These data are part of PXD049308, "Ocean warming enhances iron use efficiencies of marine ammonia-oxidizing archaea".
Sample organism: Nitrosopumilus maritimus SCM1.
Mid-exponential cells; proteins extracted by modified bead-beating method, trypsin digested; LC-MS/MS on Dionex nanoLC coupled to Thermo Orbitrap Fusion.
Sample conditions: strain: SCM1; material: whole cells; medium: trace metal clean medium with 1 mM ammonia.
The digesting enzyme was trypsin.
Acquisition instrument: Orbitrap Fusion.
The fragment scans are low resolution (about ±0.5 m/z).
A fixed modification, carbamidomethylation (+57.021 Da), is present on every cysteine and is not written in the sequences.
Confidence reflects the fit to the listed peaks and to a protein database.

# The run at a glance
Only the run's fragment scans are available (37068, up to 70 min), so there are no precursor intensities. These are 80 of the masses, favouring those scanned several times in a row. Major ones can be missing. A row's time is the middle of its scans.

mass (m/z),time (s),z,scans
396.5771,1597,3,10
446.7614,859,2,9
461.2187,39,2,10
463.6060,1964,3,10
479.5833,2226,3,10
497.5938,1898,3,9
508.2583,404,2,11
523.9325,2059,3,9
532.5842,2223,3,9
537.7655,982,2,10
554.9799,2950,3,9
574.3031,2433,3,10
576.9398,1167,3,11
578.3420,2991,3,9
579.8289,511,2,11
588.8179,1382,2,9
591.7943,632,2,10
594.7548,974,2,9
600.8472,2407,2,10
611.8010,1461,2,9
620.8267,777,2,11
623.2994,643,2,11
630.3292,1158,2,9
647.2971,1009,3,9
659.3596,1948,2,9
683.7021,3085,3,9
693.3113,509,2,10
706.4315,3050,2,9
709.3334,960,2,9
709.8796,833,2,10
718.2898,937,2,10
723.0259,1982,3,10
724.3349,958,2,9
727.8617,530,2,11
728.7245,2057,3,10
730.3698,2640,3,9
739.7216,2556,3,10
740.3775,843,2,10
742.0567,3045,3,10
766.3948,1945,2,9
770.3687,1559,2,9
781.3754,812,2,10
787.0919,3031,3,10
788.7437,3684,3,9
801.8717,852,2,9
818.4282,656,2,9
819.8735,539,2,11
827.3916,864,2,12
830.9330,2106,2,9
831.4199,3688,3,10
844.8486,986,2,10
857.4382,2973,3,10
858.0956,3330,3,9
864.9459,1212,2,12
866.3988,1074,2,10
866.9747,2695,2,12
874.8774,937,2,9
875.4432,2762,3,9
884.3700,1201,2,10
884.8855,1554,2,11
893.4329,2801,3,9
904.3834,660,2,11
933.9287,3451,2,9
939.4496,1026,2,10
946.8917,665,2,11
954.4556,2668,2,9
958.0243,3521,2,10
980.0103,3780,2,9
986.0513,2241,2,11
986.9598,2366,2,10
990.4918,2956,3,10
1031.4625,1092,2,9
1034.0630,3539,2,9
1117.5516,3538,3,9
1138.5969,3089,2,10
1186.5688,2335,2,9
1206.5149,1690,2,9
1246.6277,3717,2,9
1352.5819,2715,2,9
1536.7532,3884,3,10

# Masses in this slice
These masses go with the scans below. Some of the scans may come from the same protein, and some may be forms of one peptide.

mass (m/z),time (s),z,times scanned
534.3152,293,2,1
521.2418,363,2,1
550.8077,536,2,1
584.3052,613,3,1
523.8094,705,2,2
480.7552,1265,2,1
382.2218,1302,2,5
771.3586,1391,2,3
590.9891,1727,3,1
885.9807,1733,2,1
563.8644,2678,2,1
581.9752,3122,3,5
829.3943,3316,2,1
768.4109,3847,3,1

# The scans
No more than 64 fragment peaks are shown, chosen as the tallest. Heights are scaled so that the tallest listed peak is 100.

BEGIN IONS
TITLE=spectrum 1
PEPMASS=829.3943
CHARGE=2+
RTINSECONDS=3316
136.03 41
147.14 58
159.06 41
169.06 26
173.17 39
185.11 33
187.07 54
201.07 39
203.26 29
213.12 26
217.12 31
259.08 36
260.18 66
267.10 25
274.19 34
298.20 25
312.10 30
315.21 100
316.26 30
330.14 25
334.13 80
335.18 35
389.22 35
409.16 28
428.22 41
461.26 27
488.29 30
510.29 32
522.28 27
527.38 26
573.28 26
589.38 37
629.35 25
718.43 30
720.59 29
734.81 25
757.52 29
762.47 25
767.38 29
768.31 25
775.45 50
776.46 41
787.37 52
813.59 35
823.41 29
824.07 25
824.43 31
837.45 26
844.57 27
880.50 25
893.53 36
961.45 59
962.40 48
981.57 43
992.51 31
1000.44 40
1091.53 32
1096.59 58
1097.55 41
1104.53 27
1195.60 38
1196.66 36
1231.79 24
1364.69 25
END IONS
Candidates:
#1 [Acetyl]-SFGEVDTLNMLFDK | secure, 99%
Protein: Zinc-ribbon domain-containing protein (Nmar_0212, A9A2Y0)
Identified fragments:
* 147.14 = y1
* 409.16 = y3
* 522.28 = y4
* 767.38 = y6
* 880.50 = y7
* 981.57 = y8
* 1096.59 = y9
* 1195.60 = y10
* 334.13 = b3
* 1364.69 = y12-NH3
* 259.08 = b2-H2O
* 1097.55 = y9 isotope

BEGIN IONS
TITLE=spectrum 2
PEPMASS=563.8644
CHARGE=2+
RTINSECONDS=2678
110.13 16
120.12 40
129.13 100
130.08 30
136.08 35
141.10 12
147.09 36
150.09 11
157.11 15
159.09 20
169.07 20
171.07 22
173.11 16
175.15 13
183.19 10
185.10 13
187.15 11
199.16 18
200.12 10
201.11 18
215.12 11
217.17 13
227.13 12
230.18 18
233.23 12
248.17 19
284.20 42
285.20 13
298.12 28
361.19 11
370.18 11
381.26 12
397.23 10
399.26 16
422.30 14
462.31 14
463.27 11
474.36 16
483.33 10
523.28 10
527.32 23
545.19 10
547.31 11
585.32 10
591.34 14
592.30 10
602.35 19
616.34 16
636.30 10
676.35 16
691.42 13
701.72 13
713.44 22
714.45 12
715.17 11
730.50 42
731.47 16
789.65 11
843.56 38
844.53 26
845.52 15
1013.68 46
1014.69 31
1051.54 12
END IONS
Candidates:
#1 IGLLQQLLTK | secure, 99%
Protein: Restriction modification system DNA specificity domain (Nmar_0605, A9A372)
Identified fragments:
* 147.09 = y1
* 248.17 = y2
* 361.19 = y3
* 474.36 = y4
* 602.35 = y5
* 730.50 = y6
* 843.56 = y7
* 422.30 = y7^2+
* 1013.68 = y9
* 171.07 = b2
* 284.20 = b3
* 397.23 = b4
* 129.13 = y1-H2O
* 230.18 = y2-H2O
* 585.32 = y5-NH3
* 713.44 = y6-NH3
* 636.30 = b6-NH3
* 714.45 = y6-NH3 isotope
* 731.47 = y6 isotope
* 844.53 = y7 isotope
* 1014.69 = y9 isotope

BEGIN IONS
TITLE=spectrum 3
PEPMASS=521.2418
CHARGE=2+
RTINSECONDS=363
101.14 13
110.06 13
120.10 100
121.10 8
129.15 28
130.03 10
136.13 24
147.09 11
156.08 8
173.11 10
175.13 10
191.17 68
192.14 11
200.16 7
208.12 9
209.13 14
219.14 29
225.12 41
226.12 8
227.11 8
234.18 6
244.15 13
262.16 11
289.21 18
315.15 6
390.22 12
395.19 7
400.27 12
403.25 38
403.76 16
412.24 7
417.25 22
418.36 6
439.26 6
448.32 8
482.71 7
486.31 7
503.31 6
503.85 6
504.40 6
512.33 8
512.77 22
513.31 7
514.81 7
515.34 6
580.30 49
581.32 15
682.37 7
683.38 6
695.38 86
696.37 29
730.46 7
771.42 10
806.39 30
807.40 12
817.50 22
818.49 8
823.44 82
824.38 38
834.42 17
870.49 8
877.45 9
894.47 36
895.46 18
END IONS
Candidates:
#1 FAQDYQNR | secure, 99%
Protein: Metal dependent phosphohydrolase (Nmar_1706, A9A2S5)
Identified fragments:
* 175.13 = y1
* 289.21 = y2
* 417.25 = y3
* 580.30 = y4
* 695.38 = y5
* 823.44 = y6
* 412.24 = y6^2+
* 894.47 = y7
* 219.14 = b2
* 400.27 = y3-NH3
* 806.39 = y6-NH3
* 877.45 = y7-NH3
* 191.17 = a2
* 512.33 = prec-H2O^2+
* 136.13 = imm Y
* 418.36 = y3 isotope
* 581.32 = y4 isotope
* 696.37 = y5 isotope
* 807.40 = y6-NH3 isotope
* 824.38 = y6 isotope
* 895.46 = y7 isotope

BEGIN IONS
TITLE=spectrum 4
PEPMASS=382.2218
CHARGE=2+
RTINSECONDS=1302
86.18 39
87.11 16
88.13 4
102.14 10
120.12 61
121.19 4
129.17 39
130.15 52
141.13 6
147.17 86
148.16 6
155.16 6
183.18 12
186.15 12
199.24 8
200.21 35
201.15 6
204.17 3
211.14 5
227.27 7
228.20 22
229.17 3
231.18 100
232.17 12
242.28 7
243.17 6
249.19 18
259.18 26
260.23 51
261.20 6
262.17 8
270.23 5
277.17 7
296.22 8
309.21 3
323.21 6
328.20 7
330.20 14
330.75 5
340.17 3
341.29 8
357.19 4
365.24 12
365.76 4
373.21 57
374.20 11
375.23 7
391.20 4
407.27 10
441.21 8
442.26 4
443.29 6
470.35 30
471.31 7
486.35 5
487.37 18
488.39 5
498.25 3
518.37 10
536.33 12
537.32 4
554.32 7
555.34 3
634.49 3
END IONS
Candidates:
#1 GAFDILK | secure, 99%
Protein: Transcription initiation factor IIB (Nmar_0013, A9A504)
Identified fragments:
* 147.17 = y1
* 260.23 = y2
* 129.17 = b2
* 391.20 = b4
* 242.28 = y2-H2O
* 486.35 = b5-H2O
* 86.18 = imm L/I
* 120.12 = imm F

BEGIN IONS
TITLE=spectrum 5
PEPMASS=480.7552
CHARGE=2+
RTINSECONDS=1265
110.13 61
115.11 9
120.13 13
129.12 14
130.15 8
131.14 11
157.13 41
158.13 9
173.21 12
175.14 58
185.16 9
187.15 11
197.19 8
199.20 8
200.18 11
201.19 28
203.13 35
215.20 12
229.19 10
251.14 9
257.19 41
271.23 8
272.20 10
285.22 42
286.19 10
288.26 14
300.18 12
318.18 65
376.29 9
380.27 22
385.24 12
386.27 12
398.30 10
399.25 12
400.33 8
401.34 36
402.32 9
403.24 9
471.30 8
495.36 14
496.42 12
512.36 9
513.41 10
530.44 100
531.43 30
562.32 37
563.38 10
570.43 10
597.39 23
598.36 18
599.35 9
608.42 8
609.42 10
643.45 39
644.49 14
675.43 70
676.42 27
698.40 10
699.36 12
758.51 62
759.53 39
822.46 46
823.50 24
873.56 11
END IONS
Candidates:
#1 SDDIEILR | secure, 99%
Protein: Metal dependent phosphohydrolase (Nmar_1706, A9A2S5)
Identified fragments:
* 288.26 = y2
* 401.34 = y3
* 530.44 = y4
* 643.45 = y5
* 758.51 = y6
* 873.56 = y7
* 203.13 = b2
* 318.18 = b3
* 157.13 = y1-H2O
* 271.23 = y2-NH3
* 512.36 = y4-H2O
* 185.16 = b2-H2O
* 300.18 = b3-H2O
* 175.14 = y1 or a2
* 402.32 = y3 isotope
* 531.43 = y4 isotope
* 644.49 = y5 isotope
* 759.53 = y6 isotope

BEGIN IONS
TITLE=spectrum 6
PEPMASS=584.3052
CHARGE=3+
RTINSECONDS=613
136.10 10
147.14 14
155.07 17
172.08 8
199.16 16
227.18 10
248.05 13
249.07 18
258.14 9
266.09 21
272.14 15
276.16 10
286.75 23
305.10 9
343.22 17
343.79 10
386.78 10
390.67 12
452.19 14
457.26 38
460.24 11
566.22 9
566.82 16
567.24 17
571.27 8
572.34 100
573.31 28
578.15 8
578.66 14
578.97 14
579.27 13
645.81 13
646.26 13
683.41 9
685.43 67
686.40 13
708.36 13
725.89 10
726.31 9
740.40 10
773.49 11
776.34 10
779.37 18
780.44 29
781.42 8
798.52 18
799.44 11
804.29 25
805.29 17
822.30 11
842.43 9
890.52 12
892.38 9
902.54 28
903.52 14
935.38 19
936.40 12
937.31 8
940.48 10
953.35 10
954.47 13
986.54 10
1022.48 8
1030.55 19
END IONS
Candidates:
#1 QLSGAHLTYPAAQHTR | uncertain, 50%
#2 none of these | uncertain, 50%
Protein: Metal dependent phosphohydrolase (Nmar_1706, A9A2S5), if the peptide is right
Identified fragments:
* 276.16 = y2
* 780.44 = y7
* 579.27 = y10^2+
* 386.78 = y10^3+
* 457.26 = b5
* 258.14 = y2-H2O
* 571.27 = y10-NH3^2+
* 683.41 = y6 or y12^2+
* 578.15 = prec-H2O^3+
* 136.10 = imm Y
* 781.42 = y7 isotope

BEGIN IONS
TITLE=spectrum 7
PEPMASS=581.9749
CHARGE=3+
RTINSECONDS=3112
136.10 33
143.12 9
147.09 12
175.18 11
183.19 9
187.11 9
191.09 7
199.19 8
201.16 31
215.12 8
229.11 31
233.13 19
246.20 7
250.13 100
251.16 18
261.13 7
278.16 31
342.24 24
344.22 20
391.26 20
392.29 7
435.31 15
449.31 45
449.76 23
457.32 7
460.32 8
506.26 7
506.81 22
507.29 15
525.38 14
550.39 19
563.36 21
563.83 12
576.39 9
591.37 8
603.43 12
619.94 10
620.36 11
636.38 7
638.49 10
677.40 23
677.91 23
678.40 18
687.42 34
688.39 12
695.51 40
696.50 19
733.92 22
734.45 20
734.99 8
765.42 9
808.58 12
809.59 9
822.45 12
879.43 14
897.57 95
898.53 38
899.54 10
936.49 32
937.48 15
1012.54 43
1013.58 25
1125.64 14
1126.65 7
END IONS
Candidates:
#1 NYLDIIDPIHDFIR | secure, 99%
Protein: Metal dependent phosphohydrolase (Nmar_1706, A9A2S5)
Identified fragments:
* 175.18 = y1
* 435.31 = y3
* 550.39 = y4
* 687.42 = y5
* 344.22 = y5^2+
* 897.57 = y7
* 449.31 = y7^2+
* 1012.54 = y8
* 506.81 = y8^2+
* 1125.64 = y9
* 563.36 = y9^2+
* 619.94 = y10^2+
* 677.40 = y11^2+
* 733.92 = y12^2+
* 278.16 = b2
* 391.26 = b3
* 506.26 = b4
* 261.13 = b2-NH3
* 250.13 = a2
* 591.37 = a5
* 576.39 = prec-H2O^3+
* 136.10 = imm Y
* 392.29 = b3 isotope
* 688.39 = y5 isotope
* 898.53 = y7 isotope
* 1013.58 = y8 isotope
* 1126.65 = y9 isotope

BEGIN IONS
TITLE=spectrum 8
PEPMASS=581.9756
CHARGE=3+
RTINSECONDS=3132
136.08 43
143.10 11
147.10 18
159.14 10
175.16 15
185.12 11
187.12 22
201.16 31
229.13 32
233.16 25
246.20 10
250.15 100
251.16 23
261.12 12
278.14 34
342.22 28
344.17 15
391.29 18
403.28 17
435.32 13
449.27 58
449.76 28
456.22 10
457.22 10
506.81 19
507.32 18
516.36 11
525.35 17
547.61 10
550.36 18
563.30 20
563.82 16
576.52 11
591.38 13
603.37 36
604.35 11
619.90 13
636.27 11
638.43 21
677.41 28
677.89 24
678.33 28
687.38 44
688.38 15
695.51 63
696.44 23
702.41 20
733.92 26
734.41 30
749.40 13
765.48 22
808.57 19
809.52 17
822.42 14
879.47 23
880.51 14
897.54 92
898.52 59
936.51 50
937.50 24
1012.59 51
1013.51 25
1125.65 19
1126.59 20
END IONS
Same precursor as scan 7 and at about the same time. Recurring here: scan 7's y7^2+, y8, y8^2+, y9, y9^2+, y10^2+, y11^2+ and y12^2+.
Candidates:
#1 NYLDIIDPIHDFIR | secure, 99%
Protein: Metal dependent phosphohydrolase (Nmar_1706, A9A2S5)
Identified fragments:
* 175.16 = y1
* 435.32 = y3
* 550.36 = y4
* 687.38 = y5
* 344.17 = y5^2+
* 897.54 = y7
* 449.27 = y7^2+
* 1012.59 = y8
* 506.81 = y8^2+
* 1125.65 = y9
* 563.30 = y9^2+
* 619.90 = y10^2+
* 677.41 = y11^2+
* 733.92 = y12^2+
* 278.14 = b2
* 391.29 = b3
* 261.12 = b2-NH3
* 250.15 = a2
* 591.38 = a5
* 136.08 = imm Y
* 688.38 = y5 isotope
* 898.52 = y7 isotope
* 1013.51 = y8 isotope

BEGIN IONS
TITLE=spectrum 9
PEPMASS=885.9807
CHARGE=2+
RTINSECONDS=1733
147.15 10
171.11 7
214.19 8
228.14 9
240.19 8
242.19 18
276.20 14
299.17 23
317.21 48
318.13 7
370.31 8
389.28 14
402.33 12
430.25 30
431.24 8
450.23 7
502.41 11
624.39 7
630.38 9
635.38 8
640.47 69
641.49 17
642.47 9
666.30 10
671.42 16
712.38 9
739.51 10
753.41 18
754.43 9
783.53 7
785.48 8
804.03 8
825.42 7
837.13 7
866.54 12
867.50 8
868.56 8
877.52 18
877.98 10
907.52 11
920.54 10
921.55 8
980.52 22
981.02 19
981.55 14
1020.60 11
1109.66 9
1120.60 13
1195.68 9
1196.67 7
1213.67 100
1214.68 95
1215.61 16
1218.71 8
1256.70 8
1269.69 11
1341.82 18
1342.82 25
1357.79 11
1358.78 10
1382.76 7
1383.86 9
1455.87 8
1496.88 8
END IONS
Candidates:
#1 STQIKPEELNEILEK | secure, 99%
Protein: HTH hxlR-type domain-containing protein (Nmar_0983, A9A3E7)
Identified fragments:
* 147.15 = y1
* 276.20 = y2
* 389.28 = y3
* 502.41 = y4
* 1213.67 = y10
* 1341.82 = y11
* 671.42 = y11^2+
* 317.21 = b3
* 430.25 = b4
* 1269.69 = b11
* 635.38 = b11^2+
* 1382.76 = b12
* 1195.68 = y10-H2O
* 171.11 = b2-H2O
* 299.17 = b3-H2O
* 402.33 = a4
* 431.24 = b4 isotope
* 1214.68 = y10 isotope

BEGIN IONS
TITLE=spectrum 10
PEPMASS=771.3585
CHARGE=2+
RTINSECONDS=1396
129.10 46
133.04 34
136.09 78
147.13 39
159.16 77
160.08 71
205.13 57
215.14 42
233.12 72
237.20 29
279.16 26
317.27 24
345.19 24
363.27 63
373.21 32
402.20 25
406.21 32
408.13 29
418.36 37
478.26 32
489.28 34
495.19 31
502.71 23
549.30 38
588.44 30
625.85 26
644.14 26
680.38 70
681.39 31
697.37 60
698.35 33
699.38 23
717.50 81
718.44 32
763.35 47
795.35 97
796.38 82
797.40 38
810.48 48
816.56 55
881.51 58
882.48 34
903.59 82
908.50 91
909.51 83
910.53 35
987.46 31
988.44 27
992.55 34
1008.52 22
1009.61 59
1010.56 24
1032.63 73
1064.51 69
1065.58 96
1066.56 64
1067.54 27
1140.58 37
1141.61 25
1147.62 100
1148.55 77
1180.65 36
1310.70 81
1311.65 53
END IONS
Candidates:
#1 WSQMQALYQSGDK | secure, 99%
Protein: HTH hxlR-type domain-containing protein (Nmar_0983, A9A3E7)
Identified fragments:
* 147.13 = y1
* 406.21 = y4
* 697.37 = y6
* 810.48 = y7
* 881.51 = y8
* 1009.61 = y9
* 1140.58 = y10
* 402.20 = b3
* 1008.52 = b8
* 129.10 = y1-H2O
* 625.85 = y11-H2O^2+
* 644.14 = b5-NH3
* 136.09 = imm Y
* 698.35 = y6 isotope
* 882.48 = y8 isotope
* 1010.56 = y9 isotope
* 1141.61 = y10 isotope

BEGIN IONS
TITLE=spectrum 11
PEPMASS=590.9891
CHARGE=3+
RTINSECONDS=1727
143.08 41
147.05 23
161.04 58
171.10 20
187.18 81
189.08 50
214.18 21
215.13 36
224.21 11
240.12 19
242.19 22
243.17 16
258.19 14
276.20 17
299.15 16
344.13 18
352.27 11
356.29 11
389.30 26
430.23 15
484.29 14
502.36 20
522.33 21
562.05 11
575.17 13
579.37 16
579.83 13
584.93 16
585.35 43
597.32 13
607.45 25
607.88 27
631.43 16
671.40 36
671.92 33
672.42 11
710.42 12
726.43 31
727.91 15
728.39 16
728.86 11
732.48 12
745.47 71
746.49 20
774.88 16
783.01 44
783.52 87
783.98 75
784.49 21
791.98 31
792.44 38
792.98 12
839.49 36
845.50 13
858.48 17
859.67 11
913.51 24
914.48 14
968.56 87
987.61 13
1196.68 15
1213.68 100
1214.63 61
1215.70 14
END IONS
Same neutral mass as scan 9, in a different charge state and at about the same time. The peaks in common include that scan's b4, y1, y2, y3, y4, y10 and y11^2+.
Candidates:
#1 STQIKPEELNEILEK | secure, 99%
Protein: HTH hxlR-type domain-containing protein (Nmar_0983, A9A3E7)
Identified fragments:
* 147.05 = y1
* 276.20 = y2
* 389.30 = y3
* 502.36 = y4
* 631.43 = y5
* 745.47 = y6
* 858.48 = y7
* 987.61 = y8
* 1213.68 = y10
* 607.45 = y10^2+
* 671.40 = y11^2+
* 727.91 = y12^2+
* 791.98 = y13^2+
* 189.08 = b2
* 430.23 = b4
* 913.51 = b8
* 258.19 = y2-H2O
* 1196.68 = y10-NH3
* 171.10 = b2-H2O
* 299.15 = b3-H2O
* 161.04 = a2
* 562.05 = b10-H2O^2+ or y14^3+
* 585.35 = prec-H2O^3+
* 746.49 = y6 isotope
* 859.67 = y7 isotope
* 914.48 = b8 isotope
* 1214.63 = y10 isotope

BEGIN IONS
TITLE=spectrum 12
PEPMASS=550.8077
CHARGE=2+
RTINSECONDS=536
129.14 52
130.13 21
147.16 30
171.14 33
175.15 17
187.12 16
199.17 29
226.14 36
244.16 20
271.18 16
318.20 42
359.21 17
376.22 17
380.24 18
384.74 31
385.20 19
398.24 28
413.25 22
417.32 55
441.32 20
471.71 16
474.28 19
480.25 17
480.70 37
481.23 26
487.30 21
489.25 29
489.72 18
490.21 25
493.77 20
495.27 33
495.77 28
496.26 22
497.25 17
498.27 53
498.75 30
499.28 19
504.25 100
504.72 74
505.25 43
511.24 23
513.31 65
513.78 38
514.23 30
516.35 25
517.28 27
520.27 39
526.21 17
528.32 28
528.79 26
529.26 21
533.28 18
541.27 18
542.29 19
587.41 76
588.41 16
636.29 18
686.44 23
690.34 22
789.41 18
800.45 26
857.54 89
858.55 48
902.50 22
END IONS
Candidates:
#1 GSVGNVAVVGNK | secure, 99%
Protein: Restriction modification system DNA specificity domain (Nmar_0605, A9A372)
Identified fragments:
* 147.16 = y1
* 318.20 = y3
* 417.32 = y4
* 516.35 = y5
* 587.41 = y6
* 686.44 = y7
* 800.45 = y8
* 857.54 = y9
* 244.16 = b3
* 129.14 = y1-H2O
* 498.27 = y5-H2O
* 226.14 = b3-H2O
* 398.24 = b5-NH3
* 588.41 = y6 isotope
* 858.55 = y9 isotope

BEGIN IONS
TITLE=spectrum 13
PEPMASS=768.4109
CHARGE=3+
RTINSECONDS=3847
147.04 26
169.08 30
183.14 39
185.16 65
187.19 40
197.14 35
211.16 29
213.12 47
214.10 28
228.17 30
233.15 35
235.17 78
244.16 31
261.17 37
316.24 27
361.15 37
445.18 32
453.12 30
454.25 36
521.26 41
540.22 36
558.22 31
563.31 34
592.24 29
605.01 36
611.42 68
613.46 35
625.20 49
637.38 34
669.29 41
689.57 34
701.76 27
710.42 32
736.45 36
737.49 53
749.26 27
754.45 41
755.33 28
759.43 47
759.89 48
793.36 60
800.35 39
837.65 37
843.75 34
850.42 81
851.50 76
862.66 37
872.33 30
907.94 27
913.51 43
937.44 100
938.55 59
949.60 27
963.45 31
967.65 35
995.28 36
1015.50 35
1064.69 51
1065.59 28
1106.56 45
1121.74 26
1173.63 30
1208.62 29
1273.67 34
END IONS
Candidates:
#1 EMPISEIPVVSAISGFMNILR | probable, 90%
Protein: Metal dependent phosphohydrolase (Nmar_1706, A9A2S5)
Identified fragments:
* 793.36 = y6
* 850.42 = y7
* 937.44 = y8
* 1121.74 = y10
* 1208.62 = y11
* 605.01 = y11^2+
* 261.17 = b2
* 558.22 = b5
* 800.35 = b7
* 592.24 = b11^2+
* 907.94 = y17-H2O^2+
* 233.15 = a2
* 938.55 = y8 isotope

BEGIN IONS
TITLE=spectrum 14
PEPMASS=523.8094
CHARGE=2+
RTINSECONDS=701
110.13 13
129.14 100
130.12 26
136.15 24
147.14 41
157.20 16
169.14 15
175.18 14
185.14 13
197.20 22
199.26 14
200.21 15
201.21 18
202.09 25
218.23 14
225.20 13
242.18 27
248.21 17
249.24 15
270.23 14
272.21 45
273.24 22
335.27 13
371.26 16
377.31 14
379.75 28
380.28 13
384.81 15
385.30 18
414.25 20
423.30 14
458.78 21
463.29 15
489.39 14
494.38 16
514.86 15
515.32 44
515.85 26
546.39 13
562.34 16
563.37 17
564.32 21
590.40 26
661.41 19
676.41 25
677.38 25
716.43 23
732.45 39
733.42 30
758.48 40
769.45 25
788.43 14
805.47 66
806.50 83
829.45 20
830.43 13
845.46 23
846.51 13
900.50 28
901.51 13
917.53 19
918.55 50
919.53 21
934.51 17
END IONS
Candidates:
#1 KIELSVTEK | secure, 99%
Protein: HTH hxlR-type domain-containing protein (Nmar_0983, A9A3E7)
Identified fragments:
* 147.14 = y1
* 377.31 = y3
* 563.37 = y5
* 676.41 = y6
* 805.47 = y7
* 918.55 = y8
* 242.18 = b2
* 371.26 = b3
* 900.50 = b8
* 129.14 = y1-H2O
* 788.43 = y7-NH3
* 225.20 = b2-NH3
* 514.86 = prec-H2O^2+
* 919.53 = y8 isotope

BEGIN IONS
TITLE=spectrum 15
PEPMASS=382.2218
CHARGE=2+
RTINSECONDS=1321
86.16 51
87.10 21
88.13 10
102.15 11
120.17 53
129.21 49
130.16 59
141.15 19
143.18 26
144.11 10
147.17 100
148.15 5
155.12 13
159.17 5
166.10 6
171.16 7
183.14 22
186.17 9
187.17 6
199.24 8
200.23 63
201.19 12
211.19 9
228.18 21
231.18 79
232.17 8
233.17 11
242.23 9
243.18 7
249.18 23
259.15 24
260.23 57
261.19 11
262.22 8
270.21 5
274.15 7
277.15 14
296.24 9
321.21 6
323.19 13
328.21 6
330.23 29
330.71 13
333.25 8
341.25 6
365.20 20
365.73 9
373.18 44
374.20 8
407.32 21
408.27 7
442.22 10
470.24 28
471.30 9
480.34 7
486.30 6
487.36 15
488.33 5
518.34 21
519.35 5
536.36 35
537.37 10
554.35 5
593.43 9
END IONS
Candidates:
#1 GAFDILK | secure, 99%
Protein: Transcription initiation factor IIB (Nmar_0013, A9A504)
Identified fragments:
* 147.17 = y1
* 260.23 = y2
* 242.23 = y2-H2O
* 486.30 = b5-H2O
* 129.21 = b2 or y1-H2O
* 86.16 = imm L/I
* 120.17 = imm F

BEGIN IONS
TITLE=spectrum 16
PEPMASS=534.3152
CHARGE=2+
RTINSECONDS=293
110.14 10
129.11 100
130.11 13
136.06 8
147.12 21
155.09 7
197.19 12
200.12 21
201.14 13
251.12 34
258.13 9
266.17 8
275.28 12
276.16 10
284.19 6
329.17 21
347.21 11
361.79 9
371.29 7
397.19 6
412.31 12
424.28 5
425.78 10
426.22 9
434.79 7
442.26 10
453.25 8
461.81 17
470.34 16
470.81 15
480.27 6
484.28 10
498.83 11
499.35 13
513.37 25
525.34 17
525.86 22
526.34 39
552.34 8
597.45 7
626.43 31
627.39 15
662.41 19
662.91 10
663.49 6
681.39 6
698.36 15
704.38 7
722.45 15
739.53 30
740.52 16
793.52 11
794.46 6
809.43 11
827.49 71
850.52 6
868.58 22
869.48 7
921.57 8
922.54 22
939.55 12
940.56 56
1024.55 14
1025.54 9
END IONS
Candidates:
#1 QKDVLLSHK | probable, 90%
Protein: Restriction modification system DNA specificity domain (Nmar_0605, A9A372)
Identified fragments:
* 147.12 = y1
* 284.19 = y2
* 371.29 = y3
* 484.28 = y4
* 597.45 = y5
* 939.55 = y8
* 470.34 = y8^2+
* 129.11 = y1-H2O
* 266.17 = y2-H2O
* 793.52 = y7-H2O
* 397.19 = y7-H2O^2+
* 922.54 = y8-NH3
* 453.25 = b4-H2O
* 525.34 = prec-H2O^2+
* 110.14 = imm H

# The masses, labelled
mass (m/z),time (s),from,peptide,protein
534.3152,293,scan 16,QKDVLLSHK,Restriction modification system DNA specificity domain (A9A372)
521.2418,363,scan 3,FAQDYQNR,Metal dependent phosphohydrolase (A9A2S5)
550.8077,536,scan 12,GSVGNVAVVGNK,Restriction modification system DNA specificity domain (A9A372)
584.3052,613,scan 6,QLSGAHLTYPAAQHTR (uncertain),"Metal dependent phosphohydrolase (A9A2S5), if the peptide is right"
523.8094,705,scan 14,KIELSVTEK,HTH hxlR-type domain-containing protein (A9A3E7)
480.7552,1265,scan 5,SDDIEILR,Metal dependent phosphohydrolase (A9A2S5)
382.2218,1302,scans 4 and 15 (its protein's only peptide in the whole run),GAFDILK,Transcription initiation factor IIB (A9A504) (rests on one peptide)
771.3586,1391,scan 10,WSQMQALYQSGDK,HTH hxlR-type domain-containing protein (A9A3E7)
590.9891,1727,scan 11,STQIKPEELNEILEK,HTH hxlR-type domain-containing protein (A9A3E7)
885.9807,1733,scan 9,STQIKPEELNEILEK,HTH hxlR-type domain-containing protein (A9A3E7)
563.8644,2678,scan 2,IGLLQQLLTK,Restriction modification system DNA specificity domain (A9A372)
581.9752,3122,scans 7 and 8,NYLDIIDPIHDFIR,Metal dependent phosphohydrolase (A9A2S5)
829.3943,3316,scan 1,[Acetyl]-SFGEVDTLNMLFDK,Zinc-ribbon domain-containing protein (A9A2Y0)
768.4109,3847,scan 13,EMPISEIPVVSAISGFMNILR,Metal dependent phosphohydrolase (A9A2S5)

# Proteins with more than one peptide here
- Scans 2, 12 and 16: 3 peptides of Restriction modification system DNA specificity domain (Nmar_0605, A9A372). These scans cover residues 215-224 and 321-341 of its 453 residues.
- Scans 3, 5, 7, 8 and 13: 4 peptides of Metal dependent phosphohydrolase (Nmar_1706, A9A2S5). These scans cover residues 4-17, 80-87, 285-292 and 368-388 of its 411 residues. Scan 6 may belong here too.
- Scans 9, 10, 11 and 14: 3 peptides of HTH hxlR-type domain-containing protein (Nmar_0983, A9A3E7). These scans cover residues 27-41, 60-68 and 84-96 of its 173 residues.